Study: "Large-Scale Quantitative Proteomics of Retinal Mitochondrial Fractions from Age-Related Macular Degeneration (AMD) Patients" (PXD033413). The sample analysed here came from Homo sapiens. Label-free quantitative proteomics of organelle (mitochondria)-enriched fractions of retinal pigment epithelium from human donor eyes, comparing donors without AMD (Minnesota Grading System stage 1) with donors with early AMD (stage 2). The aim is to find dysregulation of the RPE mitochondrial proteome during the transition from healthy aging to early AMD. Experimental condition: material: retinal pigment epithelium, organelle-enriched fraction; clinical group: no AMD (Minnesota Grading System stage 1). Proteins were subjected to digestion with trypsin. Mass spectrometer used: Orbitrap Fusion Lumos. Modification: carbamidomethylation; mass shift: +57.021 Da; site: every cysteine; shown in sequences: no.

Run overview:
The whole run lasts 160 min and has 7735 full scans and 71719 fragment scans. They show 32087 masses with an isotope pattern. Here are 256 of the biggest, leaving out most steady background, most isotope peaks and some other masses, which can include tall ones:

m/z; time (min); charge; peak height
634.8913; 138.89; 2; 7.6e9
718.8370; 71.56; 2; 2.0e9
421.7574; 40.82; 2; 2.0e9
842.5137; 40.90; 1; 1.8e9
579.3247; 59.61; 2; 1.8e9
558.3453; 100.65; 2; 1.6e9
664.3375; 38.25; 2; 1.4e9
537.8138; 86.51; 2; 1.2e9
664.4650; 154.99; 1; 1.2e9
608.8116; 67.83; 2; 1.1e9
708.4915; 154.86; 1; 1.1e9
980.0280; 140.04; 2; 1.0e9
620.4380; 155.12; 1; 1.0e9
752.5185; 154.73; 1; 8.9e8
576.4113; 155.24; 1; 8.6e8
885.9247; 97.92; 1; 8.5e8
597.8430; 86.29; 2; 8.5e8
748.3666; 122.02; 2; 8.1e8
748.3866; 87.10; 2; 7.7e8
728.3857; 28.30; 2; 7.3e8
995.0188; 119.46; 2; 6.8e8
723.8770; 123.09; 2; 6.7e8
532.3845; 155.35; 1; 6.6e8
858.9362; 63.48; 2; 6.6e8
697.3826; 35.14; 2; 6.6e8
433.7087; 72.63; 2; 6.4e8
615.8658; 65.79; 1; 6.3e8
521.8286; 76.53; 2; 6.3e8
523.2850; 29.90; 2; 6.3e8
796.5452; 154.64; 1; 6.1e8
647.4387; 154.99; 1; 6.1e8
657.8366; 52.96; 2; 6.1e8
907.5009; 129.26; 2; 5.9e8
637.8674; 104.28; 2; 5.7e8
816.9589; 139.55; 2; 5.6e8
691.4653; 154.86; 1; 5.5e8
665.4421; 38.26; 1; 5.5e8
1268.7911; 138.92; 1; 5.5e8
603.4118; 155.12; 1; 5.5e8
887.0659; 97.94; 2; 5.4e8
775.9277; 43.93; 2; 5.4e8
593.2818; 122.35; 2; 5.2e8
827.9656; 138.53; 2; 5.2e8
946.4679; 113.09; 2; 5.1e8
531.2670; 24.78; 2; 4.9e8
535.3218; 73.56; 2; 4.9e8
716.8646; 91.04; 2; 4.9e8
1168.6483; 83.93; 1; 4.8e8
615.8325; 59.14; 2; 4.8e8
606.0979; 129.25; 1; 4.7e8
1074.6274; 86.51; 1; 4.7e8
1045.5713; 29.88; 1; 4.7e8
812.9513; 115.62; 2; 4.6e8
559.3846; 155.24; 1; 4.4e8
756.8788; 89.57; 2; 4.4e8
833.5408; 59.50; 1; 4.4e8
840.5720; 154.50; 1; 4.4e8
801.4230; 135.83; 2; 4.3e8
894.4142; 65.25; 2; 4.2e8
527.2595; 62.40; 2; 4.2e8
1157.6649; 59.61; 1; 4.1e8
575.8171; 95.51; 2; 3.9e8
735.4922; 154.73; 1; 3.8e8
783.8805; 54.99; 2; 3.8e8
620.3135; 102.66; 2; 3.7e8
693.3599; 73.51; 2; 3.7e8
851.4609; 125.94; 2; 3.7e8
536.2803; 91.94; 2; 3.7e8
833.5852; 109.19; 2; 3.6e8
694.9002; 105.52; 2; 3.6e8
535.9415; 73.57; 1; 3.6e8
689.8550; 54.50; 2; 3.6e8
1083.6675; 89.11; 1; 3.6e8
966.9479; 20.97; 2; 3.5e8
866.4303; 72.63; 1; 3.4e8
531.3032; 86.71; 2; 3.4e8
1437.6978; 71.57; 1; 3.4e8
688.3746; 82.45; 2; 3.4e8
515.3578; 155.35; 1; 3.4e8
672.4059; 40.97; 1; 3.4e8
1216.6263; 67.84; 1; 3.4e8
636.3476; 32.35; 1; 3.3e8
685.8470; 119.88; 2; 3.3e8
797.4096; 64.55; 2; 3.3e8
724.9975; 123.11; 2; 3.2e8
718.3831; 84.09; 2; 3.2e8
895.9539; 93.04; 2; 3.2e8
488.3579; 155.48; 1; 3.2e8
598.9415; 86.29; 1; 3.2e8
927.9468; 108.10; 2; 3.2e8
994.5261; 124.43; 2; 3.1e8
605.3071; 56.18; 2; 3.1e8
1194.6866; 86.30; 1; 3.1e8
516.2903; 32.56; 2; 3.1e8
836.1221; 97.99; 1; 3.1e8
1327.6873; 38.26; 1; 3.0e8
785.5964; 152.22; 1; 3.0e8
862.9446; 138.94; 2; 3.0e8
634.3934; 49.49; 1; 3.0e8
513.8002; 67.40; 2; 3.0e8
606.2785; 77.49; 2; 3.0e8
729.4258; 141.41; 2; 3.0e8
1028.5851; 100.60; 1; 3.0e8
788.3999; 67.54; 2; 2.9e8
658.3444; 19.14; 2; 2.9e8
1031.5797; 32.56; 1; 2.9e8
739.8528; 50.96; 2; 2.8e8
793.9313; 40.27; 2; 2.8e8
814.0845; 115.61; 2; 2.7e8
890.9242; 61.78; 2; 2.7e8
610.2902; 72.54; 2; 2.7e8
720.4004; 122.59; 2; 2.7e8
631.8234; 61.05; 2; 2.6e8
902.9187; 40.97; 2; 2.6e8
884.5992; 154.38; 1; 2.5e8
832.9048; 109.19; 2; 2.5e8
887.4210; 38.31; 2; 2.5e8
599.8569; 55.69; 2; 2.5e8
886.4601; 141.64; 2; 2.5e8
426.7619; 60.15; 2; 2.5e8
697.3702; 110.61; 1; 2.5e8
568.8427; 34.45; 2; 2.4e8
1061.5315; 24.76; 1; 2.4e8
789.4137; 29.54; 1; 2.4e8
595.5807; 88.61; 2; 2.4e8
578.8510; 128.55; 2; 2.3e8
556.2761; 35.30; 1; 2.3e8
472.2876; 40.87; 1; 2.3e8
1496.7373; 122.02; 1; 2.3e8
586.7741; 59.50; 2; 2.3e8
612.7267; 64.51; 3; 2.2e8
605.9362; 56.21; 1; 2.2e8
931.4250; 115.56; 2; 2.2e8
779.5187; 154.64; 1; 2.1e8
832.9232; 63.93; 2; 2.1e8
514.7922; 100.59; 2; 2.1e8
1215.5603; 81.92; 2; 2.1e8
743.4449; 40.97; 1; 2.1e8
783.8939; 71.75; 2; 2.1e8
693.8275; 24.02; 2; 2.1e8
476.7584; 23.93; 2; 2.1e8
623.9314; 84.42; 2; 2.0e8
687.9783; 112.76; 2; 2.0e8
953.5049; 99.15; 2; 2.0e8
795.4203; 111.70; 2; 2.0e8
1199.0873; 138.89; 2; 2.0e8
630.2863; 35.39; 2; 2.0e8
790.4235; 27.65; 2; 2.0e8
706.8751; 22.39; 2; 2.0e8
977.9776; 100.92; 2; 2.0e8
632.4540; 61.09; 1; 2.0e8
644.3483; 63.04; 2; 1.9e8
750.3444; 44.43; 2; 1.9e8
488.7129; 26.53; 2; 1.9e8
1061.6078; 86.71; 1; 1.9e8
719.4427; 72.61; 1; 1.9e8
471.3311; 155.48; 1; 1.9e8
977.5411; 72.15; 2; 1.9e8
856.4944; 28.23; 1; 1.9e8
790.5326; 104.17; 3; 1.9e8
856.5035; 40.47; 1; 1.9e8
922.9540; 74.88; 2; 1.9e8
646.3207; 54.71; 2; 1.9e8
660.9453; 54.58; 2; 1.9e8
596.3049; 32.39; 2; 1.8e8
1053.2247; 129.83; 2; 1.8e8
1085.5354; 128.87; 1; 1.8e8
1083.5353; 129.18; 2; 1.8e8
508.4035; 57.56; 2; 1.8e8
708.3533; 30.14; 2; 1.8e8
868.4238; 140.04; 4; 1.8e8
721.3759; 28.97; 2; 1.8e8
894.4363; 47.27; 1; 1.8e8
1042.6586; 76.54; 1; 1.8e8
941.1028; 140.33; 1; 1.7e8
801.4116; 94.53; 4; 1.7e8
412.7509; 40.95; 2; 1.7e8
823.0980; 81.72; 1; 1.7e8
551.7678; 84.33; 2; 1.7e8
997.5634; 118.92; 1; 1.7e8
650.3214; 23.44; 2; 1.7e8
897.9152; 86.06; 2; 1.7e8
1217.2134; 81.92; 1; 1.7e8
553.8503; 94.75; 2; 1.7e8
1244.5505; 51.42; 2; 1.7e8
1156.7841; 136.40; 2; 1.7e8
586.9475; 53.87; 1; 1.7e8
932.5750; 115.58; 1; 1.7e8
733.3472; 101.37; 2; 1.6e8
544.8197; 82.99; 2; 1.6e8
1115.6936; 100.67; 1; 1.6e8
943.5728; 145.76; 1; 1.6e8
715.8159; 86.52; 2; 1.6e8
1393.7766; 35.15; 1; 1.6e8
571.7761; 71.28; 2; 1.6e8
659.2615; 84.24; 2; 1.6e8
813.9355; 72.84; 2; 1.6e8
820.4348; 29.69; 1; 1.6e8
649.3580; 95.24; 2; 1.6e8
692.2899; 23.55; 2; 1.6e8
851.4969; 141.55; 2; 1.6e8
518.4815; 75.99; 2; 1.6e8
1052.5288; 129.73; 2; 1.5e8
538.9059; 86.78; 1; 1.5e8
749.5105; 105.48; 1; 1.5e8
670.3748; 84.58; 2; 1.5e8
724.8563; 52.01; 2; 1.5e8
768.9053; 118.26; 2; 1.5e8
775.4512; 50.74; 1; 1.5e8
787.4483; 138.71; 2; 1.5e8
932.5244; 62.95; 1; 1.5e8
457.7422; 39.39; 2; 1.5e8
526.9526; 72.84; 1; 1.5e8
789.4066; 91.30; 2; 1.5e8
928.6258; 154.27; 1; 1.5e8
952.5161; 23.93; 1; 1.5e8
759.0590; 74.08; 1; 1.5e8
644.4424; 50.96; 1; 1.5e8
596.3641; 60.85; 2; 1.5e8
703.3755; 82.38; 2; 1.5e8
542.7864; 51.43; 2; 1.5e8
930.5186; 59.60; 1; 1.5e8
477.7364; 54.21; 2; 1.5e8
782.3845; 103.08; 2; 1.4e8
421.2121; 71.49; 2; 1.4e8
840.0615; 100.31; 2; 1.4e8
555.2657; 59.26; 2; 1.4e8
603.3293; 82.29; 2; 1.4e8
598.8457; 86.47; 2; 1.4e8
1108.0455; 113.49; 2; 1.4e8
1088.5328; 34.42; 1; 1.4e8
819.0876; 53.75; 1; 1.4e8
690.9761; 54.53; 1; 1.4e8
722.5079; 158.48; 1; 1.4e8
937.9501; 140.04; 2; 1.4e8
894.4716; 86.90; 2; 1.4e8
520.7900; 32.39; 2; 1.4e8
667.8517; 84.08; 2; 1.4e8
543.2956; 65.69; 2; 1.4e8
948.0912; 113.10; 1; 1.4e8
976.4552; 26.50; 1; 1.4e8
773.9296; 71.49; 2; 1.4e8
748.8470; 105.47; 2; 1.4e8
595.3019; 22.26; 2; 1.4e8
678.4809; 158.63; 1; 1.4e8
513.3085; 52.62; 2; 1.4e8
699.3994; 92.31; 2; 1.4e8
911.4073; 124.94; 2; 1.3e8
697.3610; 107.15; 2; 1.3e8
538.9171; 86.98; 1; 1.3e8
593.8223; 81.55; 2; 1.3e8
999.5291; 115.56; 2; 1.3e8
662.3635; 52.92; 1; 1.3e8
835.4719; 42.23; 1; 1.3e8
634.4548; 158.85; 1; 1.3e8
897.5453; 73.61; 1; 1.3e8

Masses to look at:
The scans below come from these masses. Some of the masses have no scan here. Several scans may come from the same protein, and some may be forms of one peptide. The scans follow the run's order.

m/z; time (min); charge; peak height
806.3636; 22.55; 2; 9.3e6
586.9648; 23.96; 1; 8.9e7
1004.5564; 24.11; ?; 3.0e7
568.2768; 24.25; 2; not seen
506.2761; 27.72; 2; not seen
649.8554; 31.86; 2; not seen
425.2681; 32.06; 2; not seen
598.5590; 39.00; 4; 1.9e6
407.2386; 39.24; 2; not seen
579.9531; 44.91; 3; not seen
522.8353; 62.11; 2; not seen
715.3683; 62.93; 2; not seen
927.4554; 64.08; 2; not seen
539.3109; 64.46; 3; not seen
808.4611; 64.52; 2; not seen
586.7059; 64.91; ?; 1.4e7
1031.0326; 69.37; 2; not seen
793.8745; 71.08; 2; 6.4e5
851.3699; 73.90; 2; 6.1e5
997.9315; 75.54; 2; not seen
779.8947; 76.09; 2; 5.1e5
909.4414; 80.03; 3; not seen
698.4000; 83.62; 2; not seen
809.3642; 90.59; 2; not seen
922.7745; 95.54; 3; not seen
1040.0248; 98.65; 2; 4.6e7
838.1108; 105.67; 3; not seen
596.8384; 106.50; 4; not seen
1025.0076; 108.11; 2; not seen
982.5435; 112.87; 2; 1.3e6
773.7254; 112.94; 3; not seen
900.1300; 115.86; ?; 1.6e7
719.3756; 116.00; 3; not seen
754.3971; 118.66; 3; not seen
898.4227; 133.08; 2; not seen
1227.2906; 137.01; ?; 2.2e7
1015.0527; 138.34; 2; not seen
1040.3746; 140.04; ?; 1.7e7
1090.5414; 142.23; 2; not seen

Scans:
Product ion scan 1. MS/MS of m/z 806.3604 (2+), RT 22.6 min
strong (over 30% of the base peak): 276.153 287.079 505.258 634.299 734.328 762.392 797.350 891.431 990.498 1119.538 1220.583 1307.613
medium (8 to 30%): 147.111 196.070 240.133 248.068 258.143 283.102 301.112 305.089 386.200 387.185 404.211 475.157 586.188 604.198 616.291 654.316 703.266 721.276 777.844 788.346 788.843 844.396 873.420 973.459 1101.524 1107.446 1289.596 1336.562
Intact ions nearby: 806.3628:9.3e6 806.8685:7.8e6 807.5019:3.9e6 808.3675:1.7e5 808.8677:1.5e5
Proposed peptides: {"GSCSTEVEKETQEK": "99%"}
Source protein: V-type proton ATPase subunit G 1 (ATP6V1G1, O75348)
Interpreted peaks:
147.111 → y1 +K
276.153 → y2 +E
404.211 → y3 +Q
505.258 → y4 +T
634.299 → y5 +E
762.392 → y6 +K
891.431 → y7 +E
990.498 → y8 +V
1119.538 → y9 +E
1220.583 → y10 +T
1307.613 → y11 +S
654.316 → y11^2+
734.328 → y12^2+ +C
777.844 → y13^2+ +S
305.089 → b3 +GSC
721.276 → b7
1107.446 → b10 +EKE
1336.562 → b12 +TQ
258.143 → y2-H2O
386.200 → y3-H2O
387.185 → y3-NH3
616.291 → y5-H2O
873.420 → y7-H2O
1101.524 → y9-H2O
1289.596 → y11-H2O
287.079 → b3-H2O
475.157 → b5-H2O
604.198 → b6-H2O
703.266 → b7-H2O
797.350 → p-H2O^2+
248.068 → int(SC)

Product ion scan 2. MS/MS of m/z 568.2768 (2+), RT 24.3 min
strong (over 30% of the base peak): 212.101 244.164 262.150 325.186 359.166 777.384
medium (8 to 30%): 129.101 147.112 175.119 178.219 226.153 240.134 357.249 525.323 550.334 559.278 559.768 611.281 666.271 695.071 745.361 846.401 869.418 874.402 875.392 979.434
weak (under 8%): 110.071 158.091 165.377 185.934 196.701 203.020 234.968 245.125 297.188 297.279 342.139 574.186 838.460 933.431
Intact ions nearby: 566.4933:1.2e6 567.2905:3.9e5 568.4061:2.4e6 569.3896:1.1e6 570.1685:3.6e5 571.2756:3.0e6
Proposed peptides: {"RSDPAAFESR": "99%"}
Source protein: ATP synthase mitochondrial F1 complex assembly factor 1 (ATPAF1, Q5TC12)
Interpreted peaks:
175.119 → y1 +R
262.150 → y2 +S
777.384 → y7
979.434 → y9 +SD
359.166 → b3 +RSD
745.361 → b7
874.402 → b8 +E
158.091 → y1-NH3
245.125 → y2-NH3
875.392 → y8-NH3
342.139 → b3-NH3
559.278 → p-H2O^2+
559.768 → p-NH3^2+
240.134 → int(PAA)

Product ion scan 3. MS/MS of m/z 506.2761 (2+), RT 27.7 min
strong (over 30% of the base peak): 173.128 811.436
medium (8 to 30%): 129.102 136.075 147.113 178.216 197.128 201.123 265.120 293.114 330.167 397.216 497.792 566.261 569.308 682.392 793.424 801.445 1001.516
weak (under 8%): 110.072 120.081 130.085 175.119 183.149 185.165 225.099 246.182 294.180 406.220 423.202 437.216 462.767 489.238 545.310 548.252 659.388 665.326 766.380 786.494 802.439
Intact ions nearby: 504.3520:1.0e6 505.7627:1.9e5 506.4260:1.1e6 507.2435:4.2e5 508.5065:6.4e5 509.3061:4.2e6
Proposed peptides: {"SIEIGHEVK": "99%"}
Source protein: BET1 homolog (BET1, O15155)
Interpreted peaks:
147.113 → y1 +K
246.182 → y2 +V
569.308 → y5 +GHE
682.392 → y6 +I
811.436 → y7 +E
406.220 → y7^2+
462.767 → y8^2+ +I
201.123 → b2 +SI
330.167 → b3 +E
766.380 → b7
129.102 → y1-H2O
130.085 → y1-NH3
793.424 → y7-H2O
397.216 → y7-H2O^2+
173.128 → a2
423.202 → int(GHEV)
437.216 → int(EIGH)
110.072 → Imm-H

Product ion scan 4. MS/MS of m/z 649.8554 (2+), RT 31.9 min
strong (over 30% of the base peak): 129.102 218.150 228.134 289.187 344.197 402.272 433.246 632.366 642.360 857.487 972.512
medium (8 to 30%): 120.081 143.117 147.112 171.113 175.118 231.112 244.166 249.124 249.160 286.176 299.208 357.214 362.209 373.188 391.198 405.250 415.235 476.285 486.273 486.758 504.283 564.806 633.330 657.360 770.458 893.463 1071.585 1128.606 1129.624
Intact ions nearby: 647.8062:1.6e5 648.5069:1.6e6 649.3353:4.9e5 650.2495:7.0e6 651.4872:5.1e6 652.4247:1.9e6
Proposed peptides: {"GLGVDSKPELQR": "99%"}
Source protein: Actin-associated protein FAM107A (FAM107A, O95990)
Interpreted peaks:
175.118 → y1 +R
642.360 → y5
770.458 → y6 +K
857.487 → y7 +S
972.512 → y8 +D
486.758 → y8^2+
1071.585 → y9 +V
1128.606 → y10 +G
564.806 → y10^2+
171.113 → b2 +GL
228.134 → b3 +G
657.360 → b7
143.117 → a2

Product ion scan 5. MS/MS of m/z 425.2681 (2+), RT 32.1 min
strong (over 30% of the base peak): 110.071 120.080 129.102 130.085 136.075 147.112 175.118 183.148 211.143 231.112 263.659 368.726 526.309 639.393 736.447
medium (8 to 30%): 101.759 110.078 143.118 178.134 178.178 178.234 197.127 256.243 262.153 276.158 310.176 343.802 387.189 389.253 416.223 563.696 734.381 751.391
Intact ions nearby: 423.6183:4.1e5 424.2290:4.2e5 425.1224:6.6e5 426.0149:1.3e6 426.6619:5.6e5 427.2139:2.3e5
Proposed peptides: {"LPLHTLR": "70%", "LPIHTLR": "25%"}
Source protein: ATP-binding cassette sub-family C member 9 (ABCC9, O60706) (or a close relative)
Interpreted peaks (best match):
175.118 → y1 +R
389.253 → y3 +TL
526.309 → y4 +H
263.659 → y4^2+
639.393 → y5 +L
736.447 → y6 +P
368.726 → y6^2+
211.143 → b2 +LP
183.148 → a2
110.071 → Imm-H

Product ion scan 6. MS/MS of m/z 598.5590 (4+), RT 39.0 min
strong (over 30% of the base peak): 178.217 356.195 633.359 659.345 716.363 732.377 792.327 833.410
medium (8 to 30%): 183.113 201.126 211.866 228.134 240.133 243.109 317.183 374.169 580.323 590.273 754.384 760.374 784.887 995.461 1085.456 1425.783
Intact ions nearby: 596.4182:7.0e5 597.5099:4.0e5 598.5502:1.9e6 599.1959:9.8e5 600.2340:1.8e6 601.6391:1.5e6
Proposed peptides: {"LNQLEKPPEKEEDHAPEFIK": "90%"}
Source protein: Actin-associated protein FAM107A (FAM107A, O95990)
Interpreted peaks:
633.359 → y5
317.183 → y5^2+
784.887 → y13^2+
833.410 → y14^2+ +P
228.134 → b2 +LN
356.195 → b3 +Q
580.323 → b10-H2O^2+
243.109 → int(NQ)
374.169 → int(PEF)

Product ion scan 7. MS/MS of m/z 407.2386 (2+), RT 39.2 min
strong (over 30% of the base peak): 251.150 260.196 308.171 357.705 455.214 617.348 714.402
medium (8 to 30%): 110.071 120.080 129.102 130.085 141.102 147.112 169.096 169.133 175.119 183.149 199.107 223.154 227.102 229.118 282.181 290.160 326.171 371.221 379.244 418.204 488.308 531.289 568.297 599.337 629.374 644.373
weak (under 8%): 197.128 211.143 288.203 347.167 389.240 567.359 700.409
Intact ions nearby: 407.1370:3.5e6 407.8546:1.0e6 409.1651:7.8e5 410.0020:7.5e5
Proposed peptides: {"VPEVELK": "99%"}
Source protein: Adenosylhomocysteinase 3 (AHCYL2, Q96HN2)
Interpreted peaks:
147.112 → y1 +K
260.196 → y2 +L
389.240 → y3 +E
488.308 → y4 +V
617.348 → y5 +E
714.402 → y6 +P
357.705 → y6^2+
197.128 → b2 +VP
326.171 → b3 +E
129.102 → y1-H2O
130.085 → y1-NH3
599.337 → y5-H2O
169.133 → a2
455.214 → int(PEVE)
568.297 → int(PEVEL)

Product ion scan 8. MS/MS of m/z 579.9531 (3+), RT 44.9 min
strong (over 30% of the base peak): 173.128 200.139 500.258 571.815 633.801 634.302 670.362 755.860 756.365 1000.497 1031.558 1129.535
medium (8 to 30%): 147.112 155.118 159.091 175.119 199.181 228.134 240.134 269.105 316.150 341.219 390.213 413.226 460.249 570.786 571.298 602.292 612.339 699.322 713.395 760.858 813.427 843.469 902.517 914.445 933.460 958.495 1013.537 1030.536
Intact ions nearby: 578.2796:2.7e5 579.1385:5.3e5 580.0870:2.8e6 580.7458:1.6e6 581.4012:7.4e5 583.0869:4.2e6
Proposed peptides: {"NIIMHEGSWGISHTR": "99%"}
Source protein: GPI ethanolamine phosphate transferase 1 (PIGN, O95427)
Interpreted peaks:
175.119 → y1 +R
413.226 → y3 +HT
500.258 → y4 +S
670.362 → y6 +GI
1000.497 → y9 +GSW
1129.535 → y10 +E
633.801 → y11^2+ +H
699.322 → y12^2+ +M
755.860 → y13^2+ +I
228.134 → b2 +NI
341.219 → b3 +I
200.139 → a2
269.105 → int(MH)
159.091 → Imm-W
634.302 → y11^2+ isotope
756.365 → y13^2+ isotope
Another precursor seems to contribute: TVDLKPDWGK (2+), giving y1 147.112, b3 316.150, y3 390.213, y5 602.292, y7 843.469, y8 958.495

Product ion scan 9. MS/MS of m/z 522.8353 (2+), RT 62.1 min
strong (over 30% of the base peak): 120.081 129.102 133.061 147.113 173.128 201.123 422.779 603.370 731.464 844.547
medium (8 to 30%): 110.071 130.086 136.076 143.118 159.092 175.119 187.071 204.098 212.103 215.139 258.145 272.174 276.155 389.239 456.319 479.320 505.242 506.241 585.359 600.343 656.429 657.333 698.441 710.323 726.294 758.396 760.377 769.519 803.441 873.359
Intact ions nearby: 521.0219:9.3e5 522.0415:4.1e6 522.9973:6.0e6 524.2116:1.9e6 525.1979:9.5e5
Proposed peptides: {"SLIKTLLEK": "99%"}
Source protein: Zinc transporter ZIP12 (SLC39A12, Q504Y0)
Interpreted peaks:
147.113 → y1 +K
276.155 → y2 +E
389.239 → y3 +L
603.370 → y5 +TL
731.464 → y6 +K
844.547 → y7 +I
422.779 → y7^2+
479.320 → y8^2+ +L
201.123 → b2 +SL
656.429 → b6
769.519 → b7 +L
129.102 → y1-H2O
130.086 → y1-NH3
258.145 → y2-H2O
585.359 → y5-H2O
173.128 → a2
215.139 → int(TL)
456.319 → int(LIKT)

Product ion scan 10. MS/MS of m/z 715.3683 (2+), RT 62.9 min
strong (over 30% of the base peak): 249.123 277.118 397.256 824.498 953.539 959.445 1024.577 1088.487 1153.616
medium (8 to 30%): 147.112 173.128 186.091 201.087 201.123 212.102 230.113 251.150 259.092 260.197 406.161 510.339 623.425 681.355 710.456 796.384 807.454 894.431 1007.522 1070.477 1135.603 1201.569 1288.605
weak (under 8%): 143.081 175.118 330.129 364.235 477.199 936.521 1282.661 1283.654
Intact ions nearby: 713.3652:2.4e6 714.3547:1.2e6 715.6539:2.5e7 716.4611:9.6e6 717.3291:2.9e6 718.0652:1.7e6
Proposed peptides: {"FEEAENSLLHLK": "99%"}
Source protein: Serum paraoxonase/arylesterase 2 (PON2, Q15165)
Interpreted peaks:
147.112 → y1 +K
260.197 → y2 +L
397.256 → y3 +H
510.339 → y4 +L
623.425 → y5 +L
710.456 → y6 +S
824.498 → y7 +N
953.539 → y8 +E
1024.577 → y9 +A
1153.616 → y10 +E
1282.661 → y11 +E
277.118 → b2 +FE
406.161 → b3 +E
477.199 → b4 +A
936.521 → y8-NH3
1135.603 → y10-H2O
249.123 → a2
173.128 → int(SL-CO)
201.087 → int(EA)
201.123 → int(SL)
251.150 → int(LH)
259.092 → int(EE)
330.129 → int(EEA)
364.235 → int(LLH)
1283.654 → y11 isotope
Another precursor seems to contribute: AASLEYDYETIR (2+), giving b2 143.081, y1 175.118, b3 230.113, y5 681.355, y6 796.384, y7 959.445, y8 1088.487, y9 1201.569, y10 1288.605

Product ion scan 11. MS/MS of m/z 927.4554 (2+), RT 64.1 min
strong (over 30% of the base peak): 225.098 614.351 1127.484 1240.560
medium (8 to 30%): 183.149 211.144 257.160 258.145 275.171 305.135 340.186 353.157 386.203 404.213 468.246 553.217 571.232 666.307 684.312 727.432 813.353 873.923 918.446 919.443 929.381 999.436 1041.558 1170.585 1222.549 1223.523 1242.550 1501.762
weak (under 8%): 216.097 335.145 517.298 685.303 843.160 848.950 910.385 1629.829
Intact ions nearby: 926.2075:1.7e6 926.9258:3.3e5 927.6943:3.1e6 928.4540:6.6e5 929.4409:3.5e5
Proposed peptides: {"HSQSMIEDAQLPLEQK": "99%"}
Source protein: Ras GTPase-activating-like protein IQGAP2 (IQGAP2, Q13576)
Interpreted peaks:
275.171 → y2 +QK
404.213 → y3 +E
517.298 → y4 +L
614.351 → y5 +P
727.432 → y6 +L
1041.558 → y9 +DAQ
1170.585 → y10 +E
1501.762 → y13 +SMI
1629.829 → y14 +Q
225.098 → b2 +HS
353.157 → b3 +Q
571.232 → b5 +SM
684.312 → b6 +I
813.353 → b7 +E
999.436 → b9 +DA
1127.484 → b10 +Q
1240.560 → b11 +L
257.160 → y2-H2O
258.145 → y2-NH3
386.203 → y3-H2O
335.145 → b3-H2O
553.217 → b5-H2O
666.307 → b6-H2O
910.385 → b8-H2O
1222.549 → b11-H2O
1223.523 → b11-NH3
918.446 → p-H2O^2+
183.149 → int(LP-CO)
211.144 → int(LP)
216.097 → int(SQ)
340.186 → int(PLE)
468.246 → int(PLEQ)

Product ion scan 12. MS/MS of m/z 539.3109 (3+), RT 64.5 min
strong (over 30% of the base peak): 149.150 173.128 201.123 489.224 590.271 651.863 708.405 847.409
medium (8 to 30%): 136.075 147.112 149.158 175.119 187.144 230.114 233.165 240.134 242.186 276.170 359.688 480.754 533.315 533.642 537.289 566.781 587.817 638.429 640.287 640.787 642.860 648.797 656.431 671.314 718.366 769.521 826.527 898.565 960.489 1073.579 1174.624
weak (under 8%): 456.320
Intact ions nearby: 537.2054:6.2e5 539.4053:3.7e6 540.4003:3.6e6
Relative to scan 9, the neutral mass is about 571.25 Da heavier. The peaks in common include scan 9's b2, b6 and b7. Moved by the same mass, divided by the ion's charge: that scan's y1 to 718.366 (y6 here), y2 to 847.409 (y7 here), y3 to 960.489 (y8 here), y5 to 1174.624 (y10 here), y7^2+ to 708.405 (y12^2+ here).
Proposed peptides: {"SLIKTLLEKTGCPR": "99%"}
Source protein: Zinc transporter ZIP12 (SLC39A12, Q504Y0)
Interpreted peaks:
175.119 → y1 +R
489.224 → y4 +GCP
590.271 → y5 +T
718.366 → y6 +K
359.688 → y6^2+
847.409 → y7 +E
960.489 → y8 +L
480.754 → y8^2+
1073.579 → y9 +L
537.289 → y9^2+
1174.624 → y10 +T
587.817 → y10^2+
651.863 → y11^2+ +K
708.405 → y12^2+ +I
201.123 → b2 +SL
656.431 → b6
769.521 → b7 +L
898.565 → b8 +E
642.860 → y11-H2O^2+
638.429 → b6-H2O
173.128 → a2
533.315 → p-H2O^3+
533.642 → p-NH3^3+
242.186 → int(IK)
456.320 → int(LIKT)

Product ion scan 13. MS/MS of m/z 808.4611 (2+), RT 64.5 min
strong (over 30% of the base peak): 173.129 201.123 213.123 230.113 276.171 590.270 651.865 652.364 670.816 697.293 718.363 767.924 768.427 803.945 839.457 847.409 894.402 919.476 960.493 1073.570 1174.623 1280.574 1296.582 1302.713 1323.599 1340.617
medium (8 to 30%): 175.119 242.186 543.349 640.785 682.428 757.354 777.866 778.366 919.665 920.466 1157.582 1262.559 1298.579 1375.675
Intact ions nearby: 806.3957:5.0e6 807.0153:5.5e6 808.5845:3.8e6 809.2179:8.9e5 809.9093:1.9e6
The same neutral mass as scan 12, at another charge and at about the same time. The peaks in common include scan 12's y1, y5, y6, y7, y8, y9, y10 and y11^2+.
Proposed peptides: {"SLIKTLLEKTGCPR": "99%"}
Source protein: Zinc transporter ZIP12 (SLC39A12, Q504Y0)
Interpreted peaks:
175.119 → y1 +R
590.270 → y5
718.363 → y6 +K
847.409 → y7 +E
960.493 → y8 +L
1073.570 → y9 +L
1174.623 → y10 +T
1302.713 → y11 +K
651.865 → y11^2+
201.123 → b2 +SL
543.349 → b5 +IKT
1157.582 → y10-NH3
173.129 → a2
652.364 → y11^2+ isotope

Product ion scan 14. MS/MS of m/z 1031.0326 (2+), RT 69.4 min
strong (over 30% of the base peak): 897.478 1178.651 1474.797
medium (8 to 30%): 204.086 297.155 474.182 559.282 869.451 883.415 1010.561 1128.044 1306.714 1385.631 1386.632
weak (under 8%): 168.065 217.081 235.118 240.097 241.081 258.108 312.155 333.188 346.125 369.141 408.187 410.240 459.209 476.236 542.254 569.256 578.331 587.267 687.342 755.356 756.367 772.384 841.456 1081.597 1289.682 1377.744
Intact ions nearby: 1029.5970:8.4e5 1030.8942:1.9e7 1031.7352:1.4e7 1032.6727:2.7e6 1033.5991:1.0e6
Proposed peptides: {"(pyro)-QM(ox)LEVILAIGNFMNKGQR": "40%", "YSAYGGRKLM(ox)YLQELPR": "5%"}
Source protein: Disheveled-associated activator of morphogenesis 2 (DAAM2, Q86T65), if the peptide is right
Interpreted peaks (best match):
897.478 → b8
1010.561 → b9 +I

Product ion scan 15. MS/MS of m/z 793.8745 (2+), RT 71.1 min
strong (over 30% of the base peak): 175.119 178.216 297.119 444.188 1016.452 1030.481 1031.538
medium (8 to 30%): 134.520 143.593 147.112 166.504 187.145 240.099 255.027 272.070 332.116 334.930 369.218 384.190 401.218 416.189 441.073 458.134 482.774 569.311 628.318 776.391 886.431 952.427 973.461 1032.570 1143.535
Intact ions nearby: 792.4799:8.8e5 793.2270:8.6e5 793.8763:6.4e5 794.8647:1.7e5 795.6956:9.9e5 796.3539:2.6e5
Proposed peptides: {"(pyro)-QGQFLGSETSPAPER": "99%"}
Source protein: Inositol-trisphosphate 3-kinase B (ITPKB, P27987)
Interpreted peaks:
175.119 → y1 +R
401.218 → y3 +PE
569.311 → y5 +PA
886.431 → y8 +ETS
973.461 → y9 +S
1030.481 → y10 +G
297.119 → b3 +(pyro)-QGQ
444.188 → b4 +F
384.190 → y3-NH3

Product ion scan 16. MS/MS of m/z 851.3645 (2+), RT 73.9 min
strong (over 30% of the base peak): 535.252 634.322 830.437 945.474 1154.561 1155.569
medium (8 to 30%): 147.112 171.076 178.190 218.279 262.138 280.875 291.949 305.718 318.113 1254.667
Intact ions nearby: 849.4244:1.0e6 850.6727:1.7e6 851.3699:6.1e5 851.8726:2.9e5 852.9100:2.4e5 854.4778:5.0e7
Proposed peptides: {"(pyro)-QEGTDNEDPVVCLDK": "90%"}
Source protein: Sickle tail protein homolog (KIAA1217, Q5T5P2)
Interpreted peaks:
147.112 → y1 +K
262.138 → y2 +D
535.252 → y4 +CL
634.322 → y5 +V
830.437 → y7 +PV
945.474 → y8 +D

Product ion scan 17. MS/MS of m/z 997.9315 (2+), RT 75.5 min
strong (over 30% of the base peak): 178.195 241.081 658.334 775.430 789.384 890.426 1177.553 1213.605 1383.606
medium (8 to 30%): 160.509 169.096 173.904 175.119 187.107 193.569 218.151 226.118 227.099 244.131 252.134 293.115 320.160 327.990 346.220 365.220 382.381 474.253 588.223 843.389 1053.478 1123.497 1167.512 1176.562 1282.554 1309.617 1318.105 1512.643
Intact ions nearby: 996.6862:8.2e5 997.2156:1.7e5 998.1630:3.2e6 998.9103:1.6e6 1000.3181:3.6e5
Proposed peptides: {"VGYYETDNYTMPSPAMR": "99%"}
Source protein: Fatty-acid amide hydrolase 1 (FAAH, O00519)
Interpreted peaks:
175.119 → y1 +R
474.253 → y4 +PAM
658.334 → y6 +PS
789.384 → y7 +M
890.426 → y8 +T
1053.478 → y9 +Y
1167.512 → y10 +N
1282.554 → y11 +D
1383.606 → y12 +T
1512.643 → y13 +E
320.160 → b3 +VGY

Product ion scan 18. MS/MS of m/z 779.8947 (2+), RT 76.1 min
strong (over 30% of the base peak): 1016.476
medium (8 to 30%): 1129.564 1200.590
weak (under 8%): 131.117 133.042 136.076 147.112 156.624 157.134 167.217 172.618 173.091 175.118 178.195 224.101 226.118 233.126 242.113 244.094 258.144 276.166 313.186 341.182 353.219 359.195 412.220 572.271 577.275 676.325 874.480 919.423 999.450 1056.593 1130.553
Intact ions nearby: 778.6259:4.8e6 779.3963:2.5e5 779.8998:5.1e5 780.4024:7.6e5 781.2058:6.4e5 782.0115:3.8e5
Proposed peptides: {"ATSVALPGWSPSETR": "99%"}
Source protein: Serine/threonine-protein kinase N2 (PKN2, Q16513)
Interpreted peaks:
175.118 → y1 +R
276.166 → y2 +T
676.325 → y6
919.423 → y8 +GW
1016.476 → y9 +P
1129.564 → y10 +L
1200.590 → y11 +A
173.091 → b2 +AT
359.195 → b4 +SV
572.271 → y5-NH3
999.450 → y9-NH3
242.113 → b3-H2O
341.182 → b4-H2O
412.220 → b5-H2O
258.144 → int(SVA)

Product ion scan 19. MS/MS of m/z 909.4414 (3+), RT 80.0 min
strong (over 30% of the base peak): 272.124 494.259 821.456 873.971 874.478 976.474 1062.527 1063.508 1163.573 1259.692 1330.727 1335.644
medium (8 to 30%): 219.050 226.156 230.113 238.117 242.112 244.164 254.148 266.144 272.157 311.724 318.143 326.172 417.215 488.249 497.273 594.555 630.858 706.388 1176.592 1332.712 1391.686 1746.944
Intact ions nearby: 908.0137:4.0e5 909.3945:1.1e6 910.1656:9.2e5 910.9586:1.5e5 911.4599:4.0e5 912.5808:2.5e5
Proposed peptides: {"GDVMSTACGTPGYVAPEVLAQKPYSK": "60%"}
Source protein: Calcium/calmodulin-dependent protein kinase type 1D (CAMK1D, Q8IU85), if the peptide is right
Interpreted peaks:
494.259 → y4
821.456 → y7 +AQK
1259.692 → y11
1330.727 → y12 +A
1746.944 → y16
873.971 → y16^2+
272.124 → b3 +GDV
706.388 → y13-H2O^2+
318.143 → int(PGY)
326.172 → int(PEV)
417.215 → int(PGYV)
488.249 → int(PGYVA)
874.478 → y16^2+ isotope

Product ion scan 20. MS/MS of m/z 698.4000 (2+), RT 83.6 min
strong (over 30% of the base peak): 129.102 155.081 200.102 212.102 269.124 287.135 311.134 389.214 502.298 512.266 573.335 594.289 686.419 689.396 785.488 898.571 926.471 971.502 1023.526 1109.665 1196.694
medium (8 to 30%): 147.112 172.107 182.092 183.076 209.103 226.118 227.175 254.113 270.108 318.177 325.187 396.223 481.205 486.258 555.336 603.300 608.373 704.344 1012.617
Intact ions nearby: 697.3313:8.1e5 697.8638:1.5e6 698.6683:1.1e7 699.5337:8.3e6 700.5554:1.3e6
Proposed peptides: {"QASPNIVIALAGNK": "99%"}
Source protein: Ras-related protein Rab-5C (RAB5C, P51148)
Interpreted peaks:
147.112 → y1 +K
318.177 → y3 +GN
389.214 → y4 +A
502.298 → y5 +L
573.335 → y6 +A
686.419 → y7 +I
785.488 → y8 +V
898.571 → y9 +I
1012.617 → y10 +N
1109.665 → y11 +P
555.336 → y11^2+
1196.694 → y12 +S
200.102 → b2 +QA
287.135 → b3 +S
129.102 → y1-H2O
182.092 → b2-H2O
183.076 → b2-NH3
269.124 → b3-H2O
270.108 → b3-NH3
481.205 → b5-NH3
594.289 → b6-NH3
172.107 → a2
689.396 → p-H2O^2+
212.102 → int(PN)
325.187 → int(PNI)
608.373 → int(PNIVIA)

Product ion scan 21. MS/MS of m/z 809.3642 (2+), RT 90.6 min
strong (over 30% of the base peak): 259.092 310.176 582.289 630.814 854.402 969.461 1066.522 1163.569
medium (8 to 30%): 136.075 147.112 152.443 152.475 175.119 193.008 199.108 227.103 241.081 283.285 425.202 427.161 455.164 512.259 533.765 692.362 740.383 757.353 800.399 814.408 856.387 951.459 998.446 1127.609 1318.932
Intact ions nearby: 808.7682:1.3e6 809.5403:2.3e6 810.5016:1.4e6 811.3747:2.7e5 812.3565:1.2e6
Proposed peptides: {"(pyro)-QDMPPPGGYGPIDYK": "99%"}
Source protein: NADH dehydrogenase [ubiquinone] 1 alpha subcomplex subunit 13 (NDUFA13, Q9P0J0)
Interpreted peaks:
147.112 → y1 +K
310.176 → y2 +Y
425.202 → y3 +D
692.362 → y6 +GPI
969.461 → y9 +GGY
1066.522 → y10 +P
533.765 → y10^2+
1163.569 → y11 +P
582.289 → y11^2+
630.814 → y12^2+ +P
455.164 → b4
951.459 → y9-H2O
427.161 → a4
136.075 → Imm-Y

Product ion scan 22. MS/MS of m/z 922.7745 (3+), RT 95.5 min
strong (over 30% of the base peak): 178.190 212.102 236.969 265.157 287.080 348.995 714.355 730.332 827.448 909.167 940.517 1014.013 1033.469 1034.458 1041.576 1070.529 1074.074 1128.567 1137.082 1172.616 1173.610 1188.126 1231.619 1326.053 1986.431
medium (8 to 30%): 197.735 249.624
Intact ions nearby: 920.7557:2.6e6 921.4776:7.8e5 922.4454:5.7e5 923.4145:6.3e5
Proposed peptides: {"GSCSTEVEKETQEKMTILQTYFR selected as M+1": "90%"}
Source protein: V-type proton ATPase subunit G 1 (ATP6V1G1, O75348)
Interpreted peaks:
714.355 → y5
827.448 → y6 +L
940.517 → y7 +I
1041.576 → y8 +T
1172.616 → y9 +M
1137.082 → y18^2+
1014.013 → y16-H2O^2+
1128.567 → y18-NH3^2+
287.080 → b3-H2O
1173.610 → y9 isotope

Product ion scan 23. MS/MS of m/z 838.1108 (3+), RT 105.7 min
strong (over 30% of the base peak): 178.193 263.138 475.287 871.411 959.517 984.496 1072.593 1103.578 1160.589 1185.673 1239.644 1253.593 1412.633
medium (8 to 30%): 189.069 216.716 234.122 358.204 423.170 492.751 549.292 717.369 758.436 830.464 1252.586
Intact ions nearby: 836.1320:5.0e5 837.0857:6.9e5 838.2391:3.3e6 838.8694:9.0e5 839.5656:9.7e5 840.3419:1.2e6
Proposed peptides: {"MRYVASYLLAALGGNSSPSAKDIK": "90%"}
Source protein: Large ribosomal subunit protein P2 (RPLP2, P05387)
Interpreted peaks:
758.436 → y7
1160.589 → y12
871.411 → b7
984.496 → b8 +L
492.751 → b8^2+
549.292 → b9^2+ +L
1239.644 → b11 +AA
Another precursor seems to contribute: MGAGSSIIENLQSQLK (2+), giving b2 189.069, y4 475.287, y8 959.517, y9 1072.593, y10 1185.673

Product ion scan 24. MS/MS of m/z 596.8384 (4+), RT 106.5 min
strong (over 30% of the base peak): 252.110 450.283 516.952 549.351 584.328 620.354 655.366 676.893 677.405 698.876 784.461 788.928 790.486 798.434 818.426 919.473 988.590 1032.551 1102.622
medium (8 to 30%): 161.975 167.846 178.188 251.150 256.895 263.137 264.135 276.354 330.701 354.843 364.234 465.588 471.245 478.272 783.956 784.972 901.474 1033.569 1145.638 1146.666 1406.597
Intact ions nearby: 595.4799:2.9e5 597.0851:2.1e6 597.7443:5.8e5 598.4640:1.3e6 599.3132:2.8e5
Proposed peptides: {"ARWGLAYTLLHNPTLQVFRK": "99%"}
Source protein: Receptor for retinol uptake STRA6 (STRA6, Q9BX79)
Interpreted peaks:
450.283 → y3 +FRK
549.351 → y4 +V
677.405 → y5 +Q
790.486 → y6 +L
988.590 → y8 +PT
1102.622 → y9 +N
620.354 → y10^2+ +H
676.893 → y11^2+ +L
783.956 → y13^2+ +TL
471.245 → b4
584.328 → b5 +L
655.366 → b6 +A
818.426 → b7 +Y
919.473 → b8 +T
1032.551 → b9 +L
1145.638 → b10 +L
698.876 → b12^2+ +HN
901.474 → b8-H2O
788.928 → b14-H2O^2+
251.150 → int(LH)
252.110 → int(HN)
364.234 → int(LLH)
478.272 → int(LLHN)
784.461 → y13^2+ isotope

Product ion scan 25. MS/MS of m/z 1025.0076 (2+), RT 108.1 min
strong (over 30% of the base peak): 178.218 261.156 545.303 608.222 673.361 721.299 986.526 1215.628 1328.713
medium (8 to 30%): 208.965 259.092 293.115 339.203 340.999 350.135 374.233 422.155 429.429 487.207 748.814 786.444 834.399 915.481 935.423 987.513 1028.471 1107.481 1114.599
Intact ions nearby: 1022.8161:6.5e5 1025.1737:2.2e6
Proposed peptides: {"DAYEELLTQAEIQGNINK": "99%"}
Source protein: Ras GTPase-activating-like protein IQGAP2 (IQGAP2, Q13576)
Interpreted peaks:
261.156 → y2 +NK
374.233 → y3 +I
545.303 → y5 +GN
673.361 → y6 +Q
786.444 → y7 +I
915.481 → y8 +E
986.526 → y9 +A
1114.599 → y10 +Q
1215.628 → y11 +T
1328.713 → y12 +L
350.135 → b3 +DAY
608.222 → b5 +EE
721.299 → b6 +L
834.399 → b7 +L
935.423 → b8 +T
259.092 → int(EE)
293.115 → int(YE)
422.155 → int(YEE)

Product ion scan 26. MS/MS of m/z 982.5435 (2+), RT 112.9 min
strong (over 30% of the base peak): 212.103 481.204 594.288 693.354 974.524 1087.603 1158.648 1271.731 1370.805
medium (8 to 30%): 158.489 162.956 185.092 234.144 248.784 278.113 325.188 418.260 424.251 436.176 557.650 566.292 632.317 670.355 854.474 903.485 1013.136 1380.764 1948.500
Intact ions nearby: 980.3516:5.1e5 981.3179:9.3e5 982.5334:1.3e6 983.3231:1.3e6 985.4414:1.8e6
Proposed peptides: {"(pyro)-QASPNIVIALAGNKADLASK": "90%"}
Source protein: Ras-related protein Rab-5C (RAB5C, P51148)
Interpreted peaks:
234.144 → y2 +SK
418.260 → y4 +LA
903.485 → y9
974.524 → y10 +A
1087.603 → y11 +L
1158.648 → y12 +A
1271.731 → y13 +I
1370.805 → y14 +V
481.204 → b5
594.288 → b6 +I
693.354 → b7 +V
566.292 → a6
185.092 → int(SP)
212.103 → int(PN)
325.188 → int(PNI)
424.251 → int(PNIV)

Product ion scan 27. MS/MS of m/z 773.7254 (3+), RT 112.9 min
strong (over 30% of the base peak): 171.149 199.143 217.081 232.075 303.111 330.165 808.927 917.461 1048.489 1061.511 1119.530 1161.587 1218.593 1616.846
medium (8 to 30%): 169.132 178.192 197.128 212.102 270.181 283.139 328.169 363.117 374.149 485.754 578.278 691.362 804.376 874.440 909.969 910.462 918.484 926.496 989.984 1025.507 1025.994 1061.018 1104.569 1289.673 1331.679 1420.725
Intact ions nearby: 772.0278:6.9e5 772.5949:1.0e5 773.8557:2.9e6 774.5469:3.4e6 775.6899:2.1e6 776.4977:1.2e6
Proposed peptides: {"VVAACAMPVMKGWNILTNSEK": "99%"}
Source protein: NADH-ubiquinone oxidoreductase 75 kDa subunit, mitochondrial (NDUFS1, P28331)
Interpreted peaks:
578.278 → y5
691.362 → y6 +L
918.484 → y8 +NI
1104.569 → y9 +W
1161.587 → y10 +G
1289.673 → y11 +K
1420.725 → y12 +M
1616.846 → y14 +PV
808.927 → y14^2+
874.440 → y15^2+ +M
909.969 → y16^2+ +A
989.984 → y17^2+ +C
1025.507 → y18^2+ +A
1061.018 → y19^2+ +A
199.143 → b2 +VV
270.181 → b3 +A
171.149 → a2
169.132 → int(PV-CO)
197.128 → int(PV)
217.081 → int(SE)
232.075 → int(AC)
303.111 → int(AAC)
328.169 → int(MPV)
363.117 → int(CAM)
374.149 → int(AACA)
910.462 → y16^2+ isotope
1061.511 → y19^2+ isotope

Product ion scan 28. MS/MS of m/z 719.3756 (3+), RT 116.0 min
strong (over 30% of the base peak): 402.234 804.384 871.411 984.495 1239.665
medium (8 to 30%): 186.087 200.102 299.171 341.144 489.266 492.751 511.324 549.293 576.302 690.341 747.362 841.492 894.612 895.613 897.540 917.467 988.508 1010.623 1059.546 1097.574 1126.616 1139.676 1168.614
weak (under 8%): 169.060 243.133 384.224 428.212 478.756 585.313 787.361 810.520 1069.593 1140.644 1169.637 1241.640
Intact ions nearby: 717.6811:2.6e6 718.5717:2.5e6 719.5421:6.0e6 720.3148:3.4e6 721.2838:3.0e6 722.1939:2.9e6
Compared with scan 23, this peptide measures about 356.21 Da lighter. The peaks in common include scan 23's b7, b8, b8^2+ and b9^2+. Moved by the same mass: that scan's y7 to 402.234 (y4 here), y12 to 804.384 (y9 here).
Proposed peptides: {"MRYVASYLLAALGGNSSPSAK": "99%"}
Source protein: Large ribosomal subunit protein P2 (RPLP2, P05387)
Interpreted peaks:
402.234 → y4
489.266 → y5 +S
576.302 → y6 +S
690.341 → y7 +N
747.362 → y8 +G
804.384 → y9 +G
917.467 → y10 +L
988.508 → y11 +A
1059.546 → y12 +A
871.411 → b7
984.495 → b8 +L
492.751 → b8^2+
1097.574 → b9 +L
549.293 → b9^2+
1168.614 → b10 +A
384.224 → y4-H2O
787.361 → y9-NH3
299.171 → int(ALGG)

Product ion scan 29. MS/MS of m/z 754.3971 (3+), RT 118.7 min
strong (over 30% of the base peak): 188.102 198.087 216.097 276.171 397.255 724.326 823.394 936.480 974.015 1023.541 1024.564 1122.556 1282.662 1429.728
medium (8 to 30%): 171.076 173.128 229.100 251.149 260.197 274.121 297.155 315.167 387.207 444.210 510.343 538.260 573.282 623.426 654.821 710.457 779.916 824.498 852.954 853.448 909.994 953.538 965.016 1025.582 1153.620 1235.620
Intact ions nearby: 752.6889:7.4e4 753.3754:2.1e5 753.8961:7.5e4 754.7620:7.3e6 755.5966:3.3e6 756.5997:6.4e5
Relative to scan 10, the neutral mass is about 831.45 Da heavier. The peaks in common include that scan's y4, y5, y6, y7, y8, y9, y10 and y11.
Proposed peptides: {"NTVEIFKFEEAENSLLHLK": "99%"}
Source protein: Serum paraoxonase/arylesterase 2 (PON2, Q15165)
Interpreted peaks:
260.197 → y2 +LK
397.255 → y3 +H
510.343 → y4 +L
623.426 → y5 +L
710.457 → y6 +S
824.498 → y7 +N
953.538 → y8 +E
1024.564 → y9 +A
1153.620 → y10 +E
1282.662 → y11 +E
1429.728 → y12 +F
852.954 → y14^2+ +FK
974.015 → y16^2+ +EI
1023.541 → y17^2+ +V
216.097 → b2 +NT
315.167 → b3 +V
444.210 → b4 +E
654.821 → b11^2+
965.016 → y16-H2O^2+
198.087 → b2-H2O
297.155 → b3-H2O
188.102 → a2
251.149 → int(LH)
276.171 → int(FK)
853.448 → y14^2+ isotope

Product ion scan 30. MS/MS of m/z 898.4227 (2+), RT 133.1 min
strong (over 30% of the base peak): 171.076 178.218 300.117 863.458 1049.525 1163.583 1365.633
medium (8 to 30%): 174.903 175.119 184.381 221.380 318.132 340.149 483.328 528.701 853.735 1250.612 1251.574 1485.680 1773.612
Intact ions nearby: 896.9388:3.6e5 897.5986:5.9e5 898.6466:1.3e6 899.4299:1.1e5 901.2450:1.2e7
Proposed peptides: {"STELDSNWNWFQLR": "99%"}
Source protein: ADP-ribosylation factor GTPase-activating protein 2 (ARFGAP2, Q8N6H7)
Interpreted peaks:
175.119 → y1 +R
863.458 → y6
1049.525 → y7 +W
1163.583 → y8 +N
1250.612 → y9 +S
1365.633 → y10 +D
318.132 → b3 +STE
171.076 → b2-H2O
300.117 → b3-H2O

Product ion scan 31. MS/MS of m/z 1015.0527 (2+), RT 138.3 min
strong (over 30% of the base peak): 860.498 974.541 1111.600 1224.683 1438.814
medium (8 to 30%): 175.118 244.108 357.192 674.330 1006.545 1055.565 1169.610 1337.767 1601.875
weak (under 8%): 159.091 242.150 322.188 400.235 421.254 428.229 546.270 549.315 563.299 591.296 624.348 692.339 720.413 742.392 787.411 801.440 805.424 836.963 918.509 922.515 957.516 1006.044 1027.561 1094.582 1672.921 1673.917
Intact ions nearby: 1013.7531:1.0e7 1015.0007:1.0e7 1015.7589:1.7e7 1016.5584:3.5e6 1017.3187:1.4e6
Proposed peptides: {"WGLAYTLLHNPTLQVFR": "98%"}
Source protein: Receptor for retinol uptake STRA6 (STRA6, Q9BX79)
Interpreted peaks:
175.118 → y1 +R
322.188 → y2 +F
421.254 → y3 +V
549.315 → y4 +Q
860.498 → y7 +PTL
974.541 → y8 +N
1111.600 → y9 +H
1224.683 → y10 +L
1337.767 → y11 +L
1438.814 → y12 +T
1601.875 → y13 +Y
801.440 → y13^2+
1672.921 → y14 +A
836.963 → y14^2+
244.108 → b2 +WG
357.192 → b3 +L
428.229 → b4 +A
591.296 → b5 +Y
692.339 → b6 +T
805.424 → b7 +L
918.509 → b8 +L
1055.565 → b9 +H
1169.610 → b10 +N
957.516 → y8-NH3
1094.582 → y9-NH3
674.330 → b6-H2O
787.411 → b7-H2O
400.235 → a4
563.299 → a5
1006.044 → p-H2O^2+
1006.545 → p-NH3^2+
242.150 → int(LQ)
159.091 → Imm-W
1673.917 → y14 isotope

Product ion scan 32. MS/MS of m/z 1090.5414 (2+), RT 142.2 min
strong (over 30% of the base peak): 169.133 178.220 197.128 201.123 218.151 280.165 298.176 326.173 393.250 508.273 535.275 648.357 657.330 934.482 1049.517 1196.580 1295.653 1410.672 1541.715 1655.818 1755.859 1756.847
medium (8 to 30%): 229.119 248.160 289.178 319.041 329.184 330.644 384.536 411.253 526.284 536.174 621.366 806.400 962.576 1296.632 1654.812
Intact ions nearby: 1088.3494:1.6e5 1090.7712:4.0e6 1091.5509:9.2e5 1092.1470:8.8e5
Proposed peptides: {"DIPVTIMDVFDQSALSTEAK": "99%"}
Source protein: Maspardin (SPG21, Q9NZD8)
Interpreted peaks:
218.151 → y2 +AK
535.275 → y5 +STE
648.357 → y6 +L
934.482 → y9 +QSA
1049.517 → y10 +D
1196.580 → y11 +F
1295.653 → y12 +V
1410.672 → y13 +D
1541.715 → y14 +M
1654.812 → y15 +I
1755.859 → y16 +T
229.119 → b2 +DI
326.173 → b3 +P
526.284 → b5 +VT
329.184 → y3-H2O
508.273 → b5-H2O
621.366 → b6-H2O
201.123 → a2
298.176 → a3
169.133 → int(PV-CO)
197.128 → int(PV)
657.330 → int(PVTIMD)
1655.818 → y15 isotope

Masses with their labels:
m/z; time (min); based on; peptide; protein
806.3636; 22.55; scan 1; GSCSTEVEKETQEK; ATP6V1G1
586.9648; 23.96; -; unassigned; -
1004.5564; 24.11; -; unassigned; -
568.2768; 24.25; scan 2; RSDPAAFESR; ATPAF1
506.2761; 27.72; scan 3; SIEIGHEVK; BET1
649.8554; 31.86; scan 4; GLGVDSKPELQR; FAM107A
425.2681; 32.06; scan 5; LPLHTLR (I or L uncertain); ABCC9 (or a close relative)
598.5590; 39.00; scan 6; LNQLEKPPEKEEDHAPEFIK; FAM107A
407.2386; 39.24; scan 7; VPEVELK; AHCYL2
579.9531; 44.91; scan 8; NIIMHEGSWGISHTR; PIGN
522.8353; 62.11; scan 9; SLIKTLLEK; SLC39A12
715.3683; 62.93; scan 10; FEEAENSLLHLK; PON2
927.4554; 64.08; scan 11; HSQSMIEDAQLPLEQK; IQGAP2
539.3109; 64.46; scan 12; SLIKTLLEKTGCPR; SLC39A12
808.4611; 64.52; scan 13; SLIKTLLEKTGCPR; SLC39A12
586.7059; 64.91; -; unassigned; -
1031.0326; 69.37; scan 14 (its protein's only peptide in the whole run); (pyro)-QM(ox)LEVILAIGNFMNKGQR (only a guess); DAAM2, if the peptide is right (rests on one peptide)
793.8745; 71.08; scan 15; (pyro)-QGQFLGSETSPAPER; ITPKB
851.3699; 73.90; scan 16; (pyro)-QEGTDNEDPVVCLDK; KIAA1217
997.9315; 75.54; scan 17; VGYYETDNYTMPSPAMR; FAAH
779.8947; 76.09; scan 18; ATSVALPGWSPSETR; PKN2
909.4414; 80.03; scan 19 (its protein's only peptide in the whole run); GDVMSTACGTPGYVAPEVLAQKPYSK (uncertain); CAMK1D, if the peptide is right (rests on one peptide)
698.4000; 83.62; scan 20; QASPNIVIALAGNK; RAB5C
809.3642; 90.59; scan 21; (pyro)-QDMPPPGGYGPIDYK; NDUFA13
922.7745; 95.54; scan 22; GSCSTEVEKETQEKMTILQTYFR selected as M+1; ATP6V1G1
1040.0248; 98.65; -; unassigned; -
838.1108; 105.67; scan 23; MRYVASYLLAALGGNSSPSAKDIK; RPLP2
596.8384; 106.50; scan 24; ARWGLAYTLLHNPTLQVFRK; STRA6
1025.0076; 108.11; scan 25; DAYEELLTQAEIQGNINK; IQGAP2
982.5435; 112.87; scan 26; (pyro)-QASPNIVIALAGNKADLASK; RAB5C
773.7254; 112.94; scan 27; VVAACAMPVMKGWNILTNSEK; NDUFS1
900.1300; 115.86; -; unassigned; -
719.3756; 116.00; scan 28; MRYVASYLLAALGGNSSPSAK; RPLP2
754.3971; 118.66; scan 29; NTVEIFKFEEAENSLLHLK; PON2
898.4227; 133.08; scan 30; STELDSNWNWFQLR; ARFGAP2
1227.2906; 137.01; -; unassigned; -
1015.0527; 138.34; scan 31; WGLAYTLLHNPTLQVFR; STRA6
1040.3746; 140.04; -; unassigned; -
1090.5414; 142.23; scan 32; DIPVTIMDVFDQSALSTEAK; SPG21

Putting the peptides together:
- Scans 1 and 22: 2 peptides of V-type proton ATPase subunit G 1 (ATP6V1G1, O75348). These scans cover residues 67-89 of its 118 residues.
- Scans 4 and 6: 2 peptides of Actin-associated protein FAM107A (FAM107A, O95990). These scans cover residues 58-69 and 107-126 of its 144 residues.
- Scans 9, 12 and 13: 2 peptides of Zinc transporter ZIP12 (SLC39A12, Q504Y0). These scans cover residues 63-76 of its 691 residues.
- Scans 10 and 29: 2 peptides of Serum paraoxonase/arylesterase 2 (PON2, Q15165). These scans cover residues 138-156 of its 354 residues.
- Scans 11 and 25: 2 peptides of Ras GTPase-activating-like protein IQGAP2 (IQGAP2, Q13576). These scans cover residues 283-300 and 1355-1370 of its 1575 residues.
- Scans 20 and 26: 2 peptides of Ras-related protein Rab-5C (RAB5C, P51148). These scans cover residues 122-141 of its 216 residues.
- Scans 23 and 28: 2 peptides of Large ribosomal subunit protein P2 (RPLP2, P05387). These scans cover residues 1-24 of its 115 residues.
- Scans 24 and 31: 2 peptides of Receptor for retinol uptake STRA6 (STRA6, Q9BX79). These scans cover residues 637-656 of its 667 residues.